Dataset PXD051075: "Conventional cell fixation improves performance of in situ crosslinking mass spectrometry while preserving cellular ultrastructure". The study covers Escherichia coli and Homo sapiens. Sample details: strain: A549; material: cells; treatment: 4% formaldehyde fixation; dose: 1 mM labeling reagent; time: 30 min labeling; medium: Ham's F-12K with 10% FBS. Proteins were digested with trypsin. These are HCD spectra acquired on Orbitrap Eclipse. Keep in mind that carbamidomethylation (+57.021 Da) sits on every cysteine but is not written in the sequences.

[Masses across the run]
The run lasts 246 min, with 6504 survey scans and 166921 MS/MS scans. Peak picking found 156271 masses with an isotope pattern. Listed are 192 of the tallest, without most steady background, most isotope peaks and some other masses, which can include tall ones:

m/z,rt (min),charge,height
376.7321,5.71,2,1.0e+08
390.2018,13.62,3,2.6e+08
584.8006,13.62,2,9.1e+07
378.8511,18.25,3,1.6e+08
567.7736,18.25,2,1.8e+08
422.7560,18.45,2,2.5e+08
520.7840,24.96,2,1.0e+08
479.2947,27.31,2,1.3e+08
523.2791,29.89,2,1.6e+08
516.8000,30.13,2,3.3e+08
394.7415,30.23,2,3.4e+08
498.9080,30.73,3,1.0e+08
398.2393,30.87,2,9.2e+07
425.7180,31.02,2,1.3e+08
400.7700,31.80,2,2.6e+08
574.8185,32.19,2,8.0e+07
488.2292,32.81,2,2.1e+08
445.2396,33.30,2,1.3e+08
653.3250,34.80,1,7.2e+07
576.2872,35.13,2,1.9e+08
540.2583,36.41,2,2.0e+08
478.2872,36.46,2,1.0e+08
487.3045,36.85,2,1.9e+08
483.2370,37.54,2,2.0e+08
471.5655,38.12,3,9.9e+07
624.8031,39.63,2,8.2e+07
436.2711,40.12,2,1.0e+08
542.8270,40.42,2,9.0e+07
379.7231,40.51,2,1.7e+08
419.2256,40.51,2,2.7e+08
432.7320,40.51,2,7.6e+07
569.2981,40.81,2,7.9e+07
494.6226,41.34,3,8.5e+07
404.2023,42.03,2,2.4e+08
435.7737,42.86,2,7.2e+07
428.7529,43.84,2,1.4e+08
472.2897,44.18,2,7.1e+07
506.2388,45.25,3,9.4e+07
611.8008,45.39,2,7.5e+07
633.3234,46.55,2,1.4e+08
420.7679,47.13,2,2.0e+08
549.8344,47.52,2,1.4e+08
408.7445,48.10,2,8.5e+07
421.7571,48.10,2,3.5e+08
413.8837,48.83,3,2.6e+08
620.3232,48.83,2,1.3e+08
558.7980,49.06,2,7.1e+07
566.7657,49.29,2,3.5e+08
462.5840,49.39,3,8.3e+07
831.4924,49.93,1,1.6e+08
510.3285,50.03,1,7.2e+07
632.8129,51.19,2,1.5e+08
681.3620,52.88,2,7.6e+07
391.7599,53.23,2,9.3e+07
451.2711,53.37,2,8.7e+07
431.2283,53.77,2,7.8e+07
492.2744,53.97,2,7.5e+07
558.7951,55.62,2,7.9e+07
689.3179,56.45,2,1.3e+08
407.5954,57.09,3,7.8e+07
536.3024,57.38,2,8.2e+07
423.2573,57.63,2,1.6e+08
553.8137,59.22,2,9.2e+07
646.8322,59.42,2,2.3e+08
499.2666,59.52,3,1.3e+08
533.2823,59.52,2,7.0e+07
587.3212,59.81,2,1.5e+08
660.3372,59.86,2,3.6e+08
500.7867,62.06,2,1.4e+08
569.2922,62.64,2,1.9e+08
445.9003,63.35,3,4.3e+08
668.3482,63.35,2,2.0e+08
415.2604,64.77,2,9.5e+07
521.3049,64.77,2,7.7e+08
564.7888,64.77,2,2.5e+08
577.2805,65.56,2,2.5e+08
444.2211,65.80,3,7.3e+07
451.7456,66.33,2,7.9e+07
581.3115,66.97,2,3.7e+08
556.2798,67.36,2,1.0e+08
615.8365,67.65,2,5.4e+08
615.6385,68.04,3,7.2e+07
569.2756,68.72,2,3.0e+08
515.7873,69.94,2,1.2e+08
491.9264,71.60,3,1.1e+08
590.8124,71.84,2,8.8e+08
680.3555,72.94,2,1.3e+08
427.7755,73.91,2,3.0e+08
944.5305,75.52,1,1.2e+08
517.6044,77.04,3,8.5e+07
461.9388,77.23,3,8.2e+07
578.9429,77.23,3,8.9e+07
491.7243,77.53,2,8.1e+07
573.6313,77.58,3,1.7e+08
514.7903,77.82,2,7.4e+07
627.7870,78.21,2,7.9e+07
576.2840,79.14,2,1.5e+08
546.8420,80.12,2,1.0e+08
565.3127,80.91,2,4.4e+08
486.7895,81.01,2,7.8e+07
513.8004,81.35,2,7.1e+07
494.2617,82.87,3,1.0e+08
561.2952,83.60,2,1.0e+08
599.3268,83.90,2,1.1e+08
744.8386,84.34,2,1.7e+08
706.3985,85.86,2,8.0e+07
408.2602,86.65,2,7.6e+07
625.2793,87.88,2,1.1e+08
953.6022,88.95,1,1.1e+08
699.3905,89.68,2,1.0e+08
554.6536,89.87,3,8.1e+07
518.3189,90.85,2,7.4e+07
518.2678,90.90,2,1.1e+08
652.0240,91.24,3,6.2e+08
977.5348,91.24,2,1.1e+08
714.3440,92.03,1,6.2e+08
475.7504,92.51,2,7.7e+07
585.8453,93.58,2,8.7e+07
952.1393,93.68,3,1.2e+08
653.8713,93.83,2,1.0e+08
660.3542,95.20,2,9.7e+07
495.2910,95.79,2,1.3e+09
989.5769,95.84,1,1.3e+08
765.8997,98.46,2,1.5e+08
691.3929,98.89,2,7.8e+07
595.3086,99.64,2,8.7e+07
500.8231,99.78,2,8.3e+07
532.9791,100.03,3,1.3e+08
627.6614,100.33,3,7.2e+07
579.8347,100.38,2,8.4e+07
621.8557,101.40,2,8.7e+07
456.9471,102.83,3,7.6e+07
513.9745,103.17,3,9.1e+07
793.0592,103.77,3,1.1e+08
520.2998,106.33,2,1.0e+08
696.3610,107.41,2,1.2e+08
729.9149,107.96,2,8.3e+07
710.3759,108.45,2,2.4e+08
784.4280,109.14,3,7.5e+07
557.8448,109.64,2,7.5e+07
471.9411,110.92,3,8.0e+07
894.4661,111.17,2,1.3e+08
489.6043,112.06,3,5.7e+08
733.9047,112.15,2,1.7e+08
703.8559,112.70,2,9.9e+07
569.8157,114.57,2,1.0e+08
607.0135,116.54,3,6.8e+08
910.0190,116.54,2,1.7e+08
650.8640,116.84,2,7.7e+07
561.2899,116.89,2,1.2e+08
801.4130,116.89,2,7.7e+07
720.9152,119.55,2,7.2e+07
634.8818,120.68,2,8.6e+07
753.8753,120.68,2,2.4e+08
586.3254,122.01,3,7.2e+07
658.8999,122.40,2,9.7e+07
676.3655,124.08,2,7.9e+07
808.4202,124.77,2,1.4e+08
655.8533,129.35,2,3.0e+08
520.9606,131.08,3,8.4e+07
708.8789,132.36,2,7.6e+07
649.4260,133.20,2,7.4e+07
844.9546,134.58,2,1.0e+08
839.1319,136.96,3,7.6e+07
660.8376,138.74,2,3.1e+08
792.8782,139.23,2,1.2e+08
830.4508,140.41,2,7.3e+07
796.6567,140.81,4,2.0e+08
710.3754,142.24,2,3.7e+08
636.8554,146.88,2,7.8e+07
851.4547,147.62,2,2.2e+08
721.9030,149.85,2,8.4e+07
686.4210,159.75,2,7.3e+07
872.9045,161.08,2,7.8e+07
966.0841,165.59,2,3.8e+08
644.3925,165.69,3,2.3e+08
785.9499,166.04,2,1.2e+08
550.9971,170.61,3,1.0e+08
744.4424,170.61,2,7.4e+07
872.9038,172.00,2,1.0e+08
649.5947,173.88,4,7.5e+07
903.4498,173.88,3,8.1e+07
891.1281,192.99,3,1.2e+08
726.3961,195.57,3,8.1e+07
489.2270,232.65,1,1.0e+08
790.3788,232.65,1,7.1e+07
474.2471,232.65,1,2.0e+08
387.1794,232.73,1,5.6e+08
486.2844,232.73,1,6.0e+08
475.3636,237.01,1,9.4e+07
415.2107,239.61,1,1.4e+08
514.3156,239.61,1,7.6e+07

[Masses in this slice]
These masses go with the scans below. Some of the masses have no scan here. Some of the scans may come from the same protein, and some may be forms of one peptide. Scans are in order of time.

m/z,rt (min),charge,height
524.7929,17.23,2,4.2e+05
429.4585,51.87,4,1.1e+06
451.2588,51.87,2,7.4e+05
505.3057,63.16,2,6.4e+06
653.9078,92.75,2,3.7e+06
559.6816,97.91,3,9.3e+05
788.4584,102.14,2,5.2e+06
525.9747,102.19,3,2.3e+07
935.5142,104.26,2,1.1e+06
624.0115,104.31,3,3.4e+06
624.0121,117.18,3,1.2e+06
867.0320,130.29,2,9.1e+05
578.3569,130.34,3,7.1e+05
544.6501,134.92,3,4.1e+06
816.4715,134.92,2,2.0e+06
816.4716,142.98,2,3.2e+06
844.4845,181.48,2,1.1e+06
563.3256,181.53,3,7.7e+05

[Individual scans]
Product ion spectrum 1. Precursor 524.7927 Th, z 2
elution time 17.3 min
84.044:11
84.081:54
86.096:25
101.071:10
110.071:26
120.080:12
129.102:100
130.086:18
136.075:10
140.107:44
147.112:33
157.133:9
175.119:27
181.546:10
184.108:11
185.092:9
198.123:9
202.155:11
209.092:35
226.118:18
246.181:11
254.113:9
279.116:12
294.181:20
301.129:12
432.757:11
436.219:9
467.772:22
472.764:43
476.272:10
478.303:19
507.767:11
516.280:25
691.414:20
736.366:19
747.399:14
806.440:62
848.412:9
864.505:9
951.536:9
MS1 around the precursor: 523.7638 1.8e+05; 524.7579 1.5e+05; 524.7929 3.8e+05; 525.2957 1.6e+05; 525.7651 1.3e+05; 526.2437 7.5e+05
Call: NKDNVK[Propionyl]FK 0.90
Source protein: Large ribosomal subunit protein eL38 (RPL38, P63173)
Peak assignments: imm. K-NH3 at 84.081; imm. F at 120.080; y1-H2O at 129.102; y1-NH3 at 130.086; y1 at 147.112; b2-NH3 at 226.118; y2 at 294.181; y7++ at 467.772; y3 at 478.303; parent-NH3++ at 516.280; y5 at 691.414; y6 at 806.440

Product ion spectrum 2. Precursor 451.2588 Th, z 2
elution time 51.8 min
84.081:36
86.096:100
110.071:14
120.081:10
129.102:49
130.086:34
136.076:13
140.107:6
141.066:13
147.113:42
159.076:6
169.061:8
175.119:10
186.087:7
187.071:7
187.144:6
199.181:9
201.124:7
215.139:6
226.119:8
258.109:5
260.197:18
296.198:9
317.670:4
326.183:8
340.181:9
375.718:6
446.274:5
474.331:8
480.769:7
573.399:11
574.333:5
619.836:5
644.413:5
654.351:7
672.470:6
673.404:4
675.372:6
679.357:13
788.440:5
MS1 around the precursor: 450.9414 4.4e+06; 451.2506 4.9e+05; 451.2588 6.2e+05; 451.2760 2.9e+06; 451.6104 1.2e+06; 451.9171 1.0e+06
Call: KNK[Propionyl]DNVK 0.35; else LDIWNIK 0.15; else K[Propionyl]NKDNVK 0.05
Source protein: Large ribosomal subunit protein eL38 (RPL38, P63173), if the peptide is right
Peak assignments (first sequence): imm. K-NH3 at 84.081; y1-H2O at 129.102; y1-NH3 at 130.086; y1 at 147.113; b2-NH3 at 226.119

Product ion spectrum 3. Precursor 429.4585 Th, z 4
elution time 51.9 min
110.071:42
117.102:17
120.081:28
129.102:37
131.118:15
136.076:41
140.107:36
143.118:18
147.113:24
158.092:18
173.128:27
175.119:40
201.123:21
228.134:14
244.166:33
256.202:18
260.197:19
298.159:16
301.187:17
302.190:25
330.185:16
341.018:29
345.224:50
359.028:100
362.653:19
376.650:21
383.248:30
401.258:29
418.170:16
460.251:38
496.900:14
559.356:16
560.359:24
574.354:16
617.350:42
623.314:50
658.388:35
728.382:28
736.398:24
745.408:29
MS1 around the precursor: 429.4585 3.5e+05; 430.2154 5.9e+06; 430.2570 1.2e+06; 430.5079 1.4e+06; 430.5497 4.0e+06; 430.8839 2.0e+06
Call: VQPGHCYHLYN[Deamidated]GLR 0.90
Source protein: ATP-dependent DNA/RNA helicase DHX36 (DHX36, Q9H2U1)
Peak assignments: imm. H at 110.071; imm. Y at 136.076; y1-NH3 at 158.092; y1 at 175.119; b2 at 228.134; y3 at 345.224; y4 at 460.251; y5 at 623.314; y6 at 736.398

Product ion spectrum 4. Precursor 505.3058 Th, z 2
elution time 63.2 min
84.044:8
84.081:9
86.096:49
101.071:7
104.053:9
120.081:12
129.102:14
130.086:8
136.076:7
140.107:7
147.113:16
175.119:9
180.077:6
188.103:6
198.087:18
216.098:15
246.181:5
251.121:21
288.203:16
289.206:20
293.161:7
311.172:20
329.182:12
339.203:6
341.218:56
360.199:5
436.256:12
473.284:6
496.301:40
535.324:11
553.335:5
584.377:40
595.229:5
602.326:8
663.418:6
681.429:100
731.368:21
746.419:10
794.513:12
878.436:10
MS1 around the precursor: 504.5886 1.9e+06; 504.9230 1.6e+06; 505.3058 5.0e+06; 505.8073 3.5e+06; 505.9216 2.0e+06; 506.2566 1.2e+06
Call: QSLPPGLAVK 0.99
Source protein: Large ribosomal subunit protein eL38 (RPL38, P63173)
Peak assignments: imm. Q-NH3 at 84.044; imm. K-NH3 at 84.081; imm. L/I at 86.096; a1 at 101.071; y1-H2O at 129.102; y1-NH3 at 130.086; y1 at 147.113; a2 at 188.103; b2-H2O at 198.087; b2 at 216.098; y2 at 246.181; b3-H2O at 311.172; b3 at 329.182; int(PGLA) at 339.203; y7++ at 341.218; int(PPGLA) at 436.256; parent-H2O++ at 496.301; int(PPGLAV) at 535.324; y6 at 584.377; y7 at 681.429; b8-H2O at 746.419; y8 at 794.513
Further peaks fit a co-eluting peptide: MFEELGQR (2+), giving y1 at 175.119; y3 at 360.199; y4 at 473.284; y5 at 602.326; y6 at 731.368; y7 at 878.436

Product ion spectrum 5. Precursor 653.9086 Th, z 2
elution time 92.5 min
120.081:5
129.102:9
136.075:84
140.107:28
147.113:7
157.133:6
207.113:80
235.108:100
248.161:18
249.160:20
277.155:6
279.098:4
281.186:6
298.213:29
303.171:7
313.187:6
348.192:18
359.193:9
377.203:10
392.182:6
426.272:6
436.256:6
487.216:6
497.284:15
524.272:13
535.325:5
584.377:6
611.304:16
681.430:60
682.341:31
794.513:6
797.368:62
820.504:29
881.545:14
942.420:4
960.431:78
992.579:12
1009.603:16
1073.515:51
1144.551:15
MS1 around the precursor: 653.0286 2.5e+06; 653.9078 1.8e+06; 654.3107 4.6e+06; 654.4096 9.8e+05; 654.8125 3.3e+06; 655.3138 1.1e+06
Compared with scan 4, the neutral mass is about 297.21 Da heavier. Recurring here: scan 4's y1, y6, y7 and y8.
Call: LK[Propionyl]QSLPPGLAVK 0.90
Source protein: Large ribosomal subunit protein eL38 (RPL38, P63173)
Peak assignments: y1-H2O at 129.102; y1 at 147.113; b2-NH3 at 281.186; b2 at 298.213; b3 at 426.272; int(PPGLA) at 436.256; int(PPGLAV) at 535.325; y6 at 584.377; y7 at 681.430; y8 at 794.513; y9 at 881.545; y10-NH3 at 992.579; y10 at 1009.603

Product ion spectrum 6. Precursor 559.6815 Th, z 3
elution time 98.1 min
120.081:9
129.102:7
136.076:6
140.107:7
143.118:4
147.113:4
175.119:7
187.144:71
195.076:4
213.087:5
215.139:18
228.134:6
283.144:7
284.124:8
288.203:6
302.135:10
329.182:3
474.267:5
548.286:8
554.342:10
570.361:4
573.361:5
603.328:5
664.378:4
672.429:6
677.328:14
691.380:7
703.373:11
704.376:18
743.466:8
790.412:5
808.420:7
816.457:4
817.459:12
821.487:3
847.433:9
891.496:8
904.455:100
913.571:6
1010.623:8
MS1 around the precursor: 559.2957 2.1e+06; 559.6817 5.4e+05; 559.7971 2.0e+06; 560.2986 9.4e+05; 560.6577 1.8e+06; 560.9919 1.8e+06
Call: LKQSLPPGLAVK[Propionyl]ELK 0.40
Source protein: Large ribosomal subunit protein eL38 (RPL38, P63173), if the peptide is right
Peak assignments: y1-H2O at 129.102; y1 at 147.113; y10++ at 554.342; b5 at 570.361; y4 at 573.361; y5 at 672.429; y6 at 743.466; b8 at 821.487; y8 at 913.571; y9 at 1010.623

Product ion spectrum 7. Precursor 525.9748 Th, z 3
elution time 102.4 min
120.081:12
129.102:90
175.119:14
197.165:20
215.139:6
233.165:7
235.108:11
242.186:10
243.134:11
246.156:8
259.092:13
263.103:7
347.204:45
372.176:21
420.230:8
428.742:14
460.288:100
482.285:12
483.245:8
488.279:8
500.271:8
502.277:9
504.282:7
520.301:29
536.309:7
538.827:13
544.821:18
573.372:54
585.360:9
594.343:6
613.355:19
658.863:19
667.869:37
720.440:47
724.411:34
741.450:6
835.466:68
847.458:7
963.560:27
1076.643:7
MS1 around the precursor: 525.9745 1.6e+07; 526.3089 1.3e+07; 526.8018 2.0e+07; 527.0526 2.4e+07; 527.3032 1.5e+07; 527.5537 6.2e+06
Call: KIEEIKDFLLTAR 0.99
Source protein: Large ribosomal subunit protein eL38 (RPL38, P63173)
Peak assignments: imm. F at 120.081; y1 at 175.119; int(LT) at 215.139; int(DF-CO) at 235.108; b2 at 242.186; int(IE) at 243.134; y2 at 246.156; int(EE) at 259.092; int(DF) at 263.103; y3 at 347.204; int(IEE) at 372.176; b7-NH3++ at 420.230; b7++ at 428.742; y4 at 460.288; y8++ at 482.285; b4-NH3 at 483.245; b4 at 500.271; b8++ at 502.277; int(IKDF) at 504.282; parent-NH3+++ at 520.301; y9++ at 538.827; y5 at 573.372; a5 at 585.360; y10-H2O++ at 594.343; b5 at 613.355; y11-H2O++ at 658.863; y11++ at 667.869; y6 at 720.440; y12++ at 724.411; b6 at 741.450; y7 at 835.466; y8 at 963.560; y9 at 1076.643

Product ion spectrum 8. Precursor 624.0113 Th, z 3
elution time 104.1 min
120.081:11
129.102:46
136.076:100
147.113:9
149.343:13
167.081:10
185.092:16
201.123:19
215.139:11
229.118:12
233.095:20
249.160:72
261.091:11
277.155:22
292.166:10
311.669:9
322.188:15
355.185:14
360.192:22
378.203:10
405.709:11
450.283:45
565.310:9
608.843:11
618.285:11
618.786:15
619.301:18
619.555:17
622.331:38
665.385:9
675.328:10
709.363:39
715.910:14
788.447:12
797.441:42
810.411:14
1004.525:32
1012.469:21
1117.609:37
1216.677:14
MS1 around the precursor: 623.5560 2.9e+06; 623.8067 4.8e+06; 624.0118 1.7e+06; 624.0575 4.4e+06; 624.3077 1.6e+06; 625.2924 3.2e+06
Call: YLYTLVITDKEK[Propionyl]AEK 0.55; else YLYTLVITDK[Propionyl]EKAEK 0.35
The doubt is over which residue is modified.
Source protein: Large ribosomal subunit protein eL38 (RPL38, P63173)
Peak assignments (first sequence): y1-H2O at 129.102; imm. Y at 136.076; y1 at 147.113; int(TL) at 215.139; a2 at 249.160; b2 at 277.155; int(LYT-H2O) at 360.192; int(LYT) at 378.203; y10++ at 608.843; y11++ at 665.385; y12++ at 715.910; y6 at 788.447; y13++ at 797.441; y8 at 1004.525; y9 at 1117.609; y10 at 1216.677

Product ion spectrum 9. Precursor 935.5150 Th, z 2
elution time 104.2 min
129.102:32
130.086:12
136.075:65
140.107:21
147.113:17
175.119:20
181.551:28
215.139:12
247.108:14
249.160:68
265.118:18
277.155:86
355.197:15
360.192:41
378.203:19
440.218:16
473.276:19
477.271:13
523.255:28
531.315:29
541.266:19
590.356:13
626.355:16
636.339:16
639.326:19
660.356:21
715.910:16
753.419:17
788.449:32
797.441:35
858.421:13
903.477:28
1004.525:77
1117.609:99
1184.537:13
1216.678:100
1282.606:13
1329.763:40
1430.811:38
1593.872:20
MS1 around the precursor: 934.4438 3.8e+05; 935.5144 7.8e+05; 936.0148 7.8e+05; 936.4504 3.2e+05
Call: YLYTLVITDKEK[Propionyl]AEK 0.85
Source protein: Large ribosomal subunit protein eL38 (RPL38, P63173)
Peak assignments: y1-H2O at 129.102; y1-NH3 at 130.086; imm. Y at 136.075; y1 at 147.113; int(TL) at 215.139; int(YT-H2O) at 247.108; a2 at 249.160; int(YT) at 265.118; b2 at 277.155; int(LYT-H2O) at 360.192; int(LYT) at 378.203; b3 at 440.218; int(YTLV) at 477.271; b4-H2O at 523.255; y4 at 531.315; b4 at 541.266; b5-H2O at 636.339; y5 at 660.356; y12++ at 715.910; b6 at 753.419; y6 at 788.449; y13++ at 797.441; y7 at 903.477; y8 at 1004.525; y9 at 1117.609; y10 at 1216.678; y11 at 1329.763; y12 at 1430.811; y13 at 1593.872

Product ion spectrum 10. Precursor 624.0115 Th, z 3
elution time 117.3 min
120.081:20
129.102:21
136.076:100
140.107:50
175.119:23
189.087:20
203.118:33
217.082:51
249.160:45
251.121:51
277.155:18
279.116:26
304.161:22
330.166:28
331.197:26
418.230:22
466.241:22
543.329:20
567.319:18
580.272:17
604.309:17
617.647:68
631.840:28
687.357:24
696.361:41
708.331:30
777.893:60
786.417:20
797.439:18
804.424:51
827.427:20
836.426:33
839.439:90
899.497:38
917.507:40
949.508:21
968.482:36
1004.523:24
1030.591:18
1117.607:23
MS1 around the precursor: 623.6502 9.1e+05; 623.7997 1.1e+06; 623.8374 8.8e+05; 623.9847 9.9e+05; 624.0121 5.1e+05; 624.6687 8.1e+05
Call: YLYTLVITDKEK[Propionyl]AEK 0.20; else YLYTLVITDK[Propionyl]EKAEK 0.20
The doubt is over which residue is modified.
Source protein: Large ribosomal subunit protein eL38 (RPL38, P63173), if the peptide is right
Peak assignments (first sequence): y1-H2O at 129.102; imm. Y at 136.076; a2 at 249.160; b2 at 277.155; y3-NH3 at 330.166; y13++ at 797.439; y8 at 1004.523; y9 at 1117.607

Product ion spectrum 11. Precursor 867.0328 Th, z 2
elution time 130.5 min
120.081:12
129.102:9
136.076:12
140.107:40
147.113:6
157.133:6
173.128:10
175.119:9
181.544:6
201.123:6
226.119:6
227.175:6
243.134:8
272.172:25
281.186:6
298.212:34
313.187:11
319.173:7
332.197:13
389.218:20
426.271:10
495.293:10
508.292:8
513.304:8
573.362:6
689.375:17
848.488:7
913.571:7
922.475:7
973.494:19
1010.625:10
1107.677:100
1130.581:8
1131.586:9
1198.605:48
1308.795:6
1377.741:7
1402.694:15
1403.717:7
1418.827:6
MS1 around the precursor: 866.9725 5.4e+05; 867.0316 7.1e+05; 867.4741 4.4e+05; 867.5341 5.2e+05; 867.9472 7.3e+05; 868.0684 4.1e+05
Against scan 5, this peptide measures about 426.25 Da heavier. Recurring here: that scan's b2, b3 and y1. Shifted by that mass: that scan's y6 to 1010.625 (y9 here), y7 to 1107.677 (y10 here).
Call: LK[Propionyl]QSLPPGLAVK[Propionyl]ELK 0.90
Source protein: Large ribosomal subunit protein eL38 (RPL38, P63173)
Peak assignments: y1-H2O at 129.102; y1 at 147.113; b2-NH3 at 281.186; b2 at 298.212; b3 at 426.271; b4-H2O at 495.293; b4 at 513.304; y4 at 573.362; y8 at 913.571; y9 at 1010.625; y10 at 1107.677; y13-NH3 at 1418.827

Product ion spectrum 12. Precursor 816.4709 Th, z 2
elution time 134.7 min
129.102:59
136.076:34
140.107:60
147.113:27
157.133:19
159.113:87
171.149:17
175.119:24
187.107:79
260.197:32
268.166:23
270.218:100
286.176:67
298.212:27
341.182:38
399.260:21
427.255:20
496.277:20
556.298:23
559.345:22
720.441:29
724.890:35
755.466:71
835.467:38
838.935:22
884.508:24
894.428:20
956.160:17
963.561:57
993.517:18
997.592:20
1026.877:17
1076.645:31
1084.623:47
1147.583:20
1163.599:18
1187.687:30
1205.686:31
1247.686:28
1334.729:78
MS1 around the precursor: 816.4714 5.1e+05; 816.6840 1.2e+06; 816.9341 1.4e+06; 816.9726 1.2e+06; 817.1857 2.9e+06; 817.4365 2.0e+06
Against scan 7, this peptide measures about 56.02 Da heavier. Recurring here: scan 7's y1, y6, y7, y8 and y9. Moved by the same mass: that scan's b2 to 298.212, b4 to 556.298.
Call: K[Propionyl]IEEIKDFLLTAR 0.85
Source protein: Large ribosomal subunit protein eL38 (RPL38, P63173)
Peak assignments: a1 at 157.133; y1 at 175.119; int(LTA-H2O) at 268.166; a2 at 270.218; int(LTA) at 286.176; b2 at 298.212; a3 at 399.260; b3 at 427.255; b4 at 556.298; y6 at 720.441; y7 at 835.467; y8 at 963.561; y9 at 1076.645; y10-H2O at 1187.687; y10 at 1205.686; y11 at 1334.729

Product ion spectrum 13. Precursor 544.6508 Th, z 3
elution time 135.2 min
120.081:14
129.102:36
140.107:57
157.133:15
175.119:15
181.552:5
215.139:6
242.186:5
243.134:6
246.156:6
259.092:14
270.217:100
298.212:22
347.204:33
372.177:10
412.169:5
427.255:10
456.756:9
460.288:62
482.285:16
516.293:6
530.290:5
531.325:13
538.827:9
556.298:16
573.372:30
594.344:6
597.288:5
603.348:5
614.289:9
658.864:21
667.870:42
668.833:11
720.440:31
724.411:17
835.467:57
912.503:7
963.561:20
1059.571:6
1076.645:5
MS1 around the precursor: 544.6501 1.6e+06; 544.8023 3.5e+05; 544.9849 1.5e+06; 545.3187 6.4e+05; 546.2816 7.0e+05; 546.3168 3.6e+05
Same neutral mass as scan 12, in a different charge state. The peaks in common include scan 12's b2, b3, b4, y1, y6, y7, y8 and y9.
Call: K[Propionyl]IEEIKDFLLTAR 0.85; else [Propionyl]-KIEEIKDFLLTAR 0.05
The doubt is over which residue is modified.
Source protein: Large ribosomal subunit protein eL38 (RPL38, P63173)
Peak assignments (first sequence): imm. F at 120.081; a1 at 157.133; y1 at 175.119; int(LT) at 215.139; int(IK) at 242.186; int(IE) at 243.134; y2 at 246.156; int(EE) at 259.092; a2 at 270.217; b2 at 298.212; y3 at 347.204; int(IEE) at 372.177; b3 at 427.255; b7++ at 456.756; y4 at 460.288; y8++ at 482.285; b8++ at 530.290; y9++ at 538.827; b4 at 556.298; y5 at 573.372; y10-H2O++ at 594.344; y10++ at 603.348; y11-H2O++ at 658.864; y11++ at 667.870; y6 at 720.440; y12++ at 724.411; y7 at 835.467; b7 at 912.503; y8 at 963.561; b8 at 1059.571; y9 at 1076.645

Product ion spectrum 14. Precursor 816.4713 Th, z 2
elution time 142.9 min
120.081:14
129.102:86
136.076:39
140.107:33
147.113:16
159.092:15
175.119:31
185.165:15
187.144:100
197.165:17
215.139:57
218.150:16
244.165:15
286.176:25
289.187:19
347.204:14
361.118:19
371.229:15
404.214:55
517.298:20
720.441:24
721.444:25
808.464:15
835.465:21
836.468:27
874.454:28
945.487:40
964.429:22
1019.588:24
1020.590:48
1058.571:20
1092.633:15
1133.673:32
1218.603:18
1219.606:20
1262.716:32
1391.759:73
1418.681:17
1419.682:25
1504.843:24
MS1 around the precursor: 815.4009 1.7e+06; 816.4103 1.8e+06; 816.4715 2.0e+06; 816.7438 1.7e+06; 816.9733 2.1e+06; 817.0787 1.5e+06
Call: KIEEIK[Propionyl]DFLLTAR 0.40
Source protein: Large ribosomal subunit protein eL38 (RPL38, P63173), if the peptide is right
Peak assignments: imm. F at 120.081; y1 at 175.119; y3 at 347.204; b3 at 371.229; y6 at 720.441; y7 at 835.465; y8 at 1019.588

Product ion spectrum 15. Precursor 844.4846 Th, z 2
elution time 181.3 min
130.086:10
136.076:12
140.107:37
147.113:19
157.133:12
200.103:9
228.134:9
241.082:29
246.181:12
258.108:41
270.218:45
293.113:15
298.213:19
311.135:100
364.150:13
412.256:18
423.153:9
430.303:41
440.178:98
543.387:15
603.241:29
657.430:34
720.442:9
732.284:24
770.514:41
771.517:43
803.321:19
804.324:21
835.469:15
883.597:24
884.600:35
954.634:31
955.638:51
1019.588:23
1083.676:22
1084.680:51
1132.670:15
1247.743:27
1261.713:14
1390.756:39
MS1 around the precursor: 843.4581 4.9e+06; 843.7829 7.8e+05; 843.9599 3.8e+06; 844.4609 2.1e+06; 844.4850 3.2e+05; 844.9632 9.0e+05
Relative to scan 13, this peptide measures about 56.02 Da heavier. The peaks in common include that scan's b2, y6 and y7. Shifted by that mass: scan 13's y8 to 1019.588, y9 to 1132.670.
Call: K[Propionyl]IEEIK[Propionyl]DFLLTAR 0.75
Source protein: Large ribosomal subunit protein eL38 (RPL38, P63173), if the peptide is right
Peak assignments: a1 at 157.133; a2 at 270.218; b2 at 298.213; y6 at 720.442; y7 at 835.469; y8 at 1019.588; y9 at 1132.670; y10 at 1261.713; y11 at 1390.756

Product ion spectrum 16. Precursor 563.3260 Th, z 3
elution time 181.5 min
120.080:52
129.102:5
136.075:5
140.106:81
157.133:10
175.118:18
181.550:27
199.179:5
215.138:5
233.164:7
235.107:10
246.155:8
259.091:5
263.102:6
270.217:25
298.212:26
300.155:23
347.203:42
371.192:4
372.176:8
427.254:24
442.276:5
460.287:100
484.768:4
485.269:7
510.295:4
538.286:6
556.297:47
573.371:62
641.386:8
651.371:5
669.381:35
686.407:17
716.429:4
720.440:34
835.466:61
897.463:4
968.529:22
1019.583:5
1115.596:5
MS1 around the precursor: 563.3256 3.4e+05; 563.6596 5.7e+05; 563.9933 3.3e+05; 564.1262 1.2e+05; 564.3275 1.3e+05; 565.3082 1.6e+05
Call: K[Propionyl]IEEIK[Propionyl]DFLLTAR 0.50; else [Propionyl]-KIEEIK[Propionyl]DFLLTAR 0.35
The doubt is over which residue is modified.
Source protein: Large ribosomal subunit protein eL38 (RPL38, P63173)
Peak assignments (first sequence): imm. F at 120.080; a1 at 157.133; y1 at 175.118; int(LT) at 215.138; int(DF-CO) at 235.107; y2 at 246.155; int(EE) at 259.091; int(DF) at 263.102; a2 at 270.217; b2 at 298.212; int(K[Propionyl]D) at 300.155; y3 at 347.203; int(IEE) at 372.176; b3 at 427.254; y4-H2O at 442.276; y4 at 460.287; b7++ at 484.768; y8++ at 510.295; b4-H2O at 538.286; b4 at 556.297; y5 at 573.371; a5 at 641.386; b5-H2O at 651.371; b5 at 669.381; y6 at 720.440; y7 at 835.466; b7 at 968.529; y8 at 1019.583; b8 at 1115.596

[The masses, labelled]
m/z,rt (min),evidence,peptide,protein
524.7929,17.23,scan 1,NKDNVK[Propionyl]FK,RPL38
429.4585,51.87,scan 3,VQPGHCYHLYN[Deamidated]GLR,DHX36
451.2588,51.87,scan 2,KNK[Propionyl]DNVK (only a guess),"RPL38, if the peptide is right"
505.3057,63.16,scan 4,QSLPPGLAVK,RPL38
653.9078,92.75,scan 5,LK[Propionyl]QSLPPGLAVK,RPL38
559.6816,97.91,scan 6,LKQSLPPGLAVK[Propionyl]ELK (only a guess),"RPL38, if the peptide is right"
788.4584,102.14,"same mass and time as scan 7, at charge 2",KIEEIKDFLLTAR,RPL38
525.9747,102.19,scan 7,KIEEIKDFLLTAR,RPL38
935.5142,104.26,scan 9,YLYTLVITDKEK[Propionyl]AEK,RPL38
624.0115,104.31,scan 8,YLYTLVITDKEK[Propionyl]AEK (site uncertain),RPL38
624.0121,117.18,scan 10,YLYTLVITDKEK[Propionyl]AEK (only a guess),"RPL38, if the peptide is right"
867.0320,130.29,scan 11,LK[Propionyl]QSLPPGLAVK[Propionyl]ELK,RPL38
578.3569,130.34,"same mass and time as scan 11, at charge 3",LK[Propionyl]QSLPPGLAVK[Propionyl]ELK,RPL38
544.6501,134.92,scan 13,K[Propionyl]IEEIKDFLLTAR (site uncertain),RPL38
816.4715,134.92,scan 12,K[Propionyl]IEEIKDFLLTAR,RPL38
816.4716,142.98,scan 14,KIEEIK[Propionyl]DFLLTAR (only a guess),"RPL38, if the peptide is right"
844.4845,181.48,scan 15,K[Propionyl]IEEIK[Propionyl]DFLLTAR (uncertain),"RPL38, if the peptide is right"
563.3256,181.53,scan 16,K[Propionyl]IEEIK[Propionyl]DFLLTAR (site uncertain),RPL38

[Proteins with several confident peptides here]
- Scans 1, 4, 5, 7, 8, 9, 11, 12, 13 and 16: 6 peptides of Large ribosomal subunit protein eL38 (RPL38, P63173). These scans cover residues 4-16, 28-35 and 41-70 of its 70 residues. Scans 2, 6, 10, 14 and 15 may belong here too.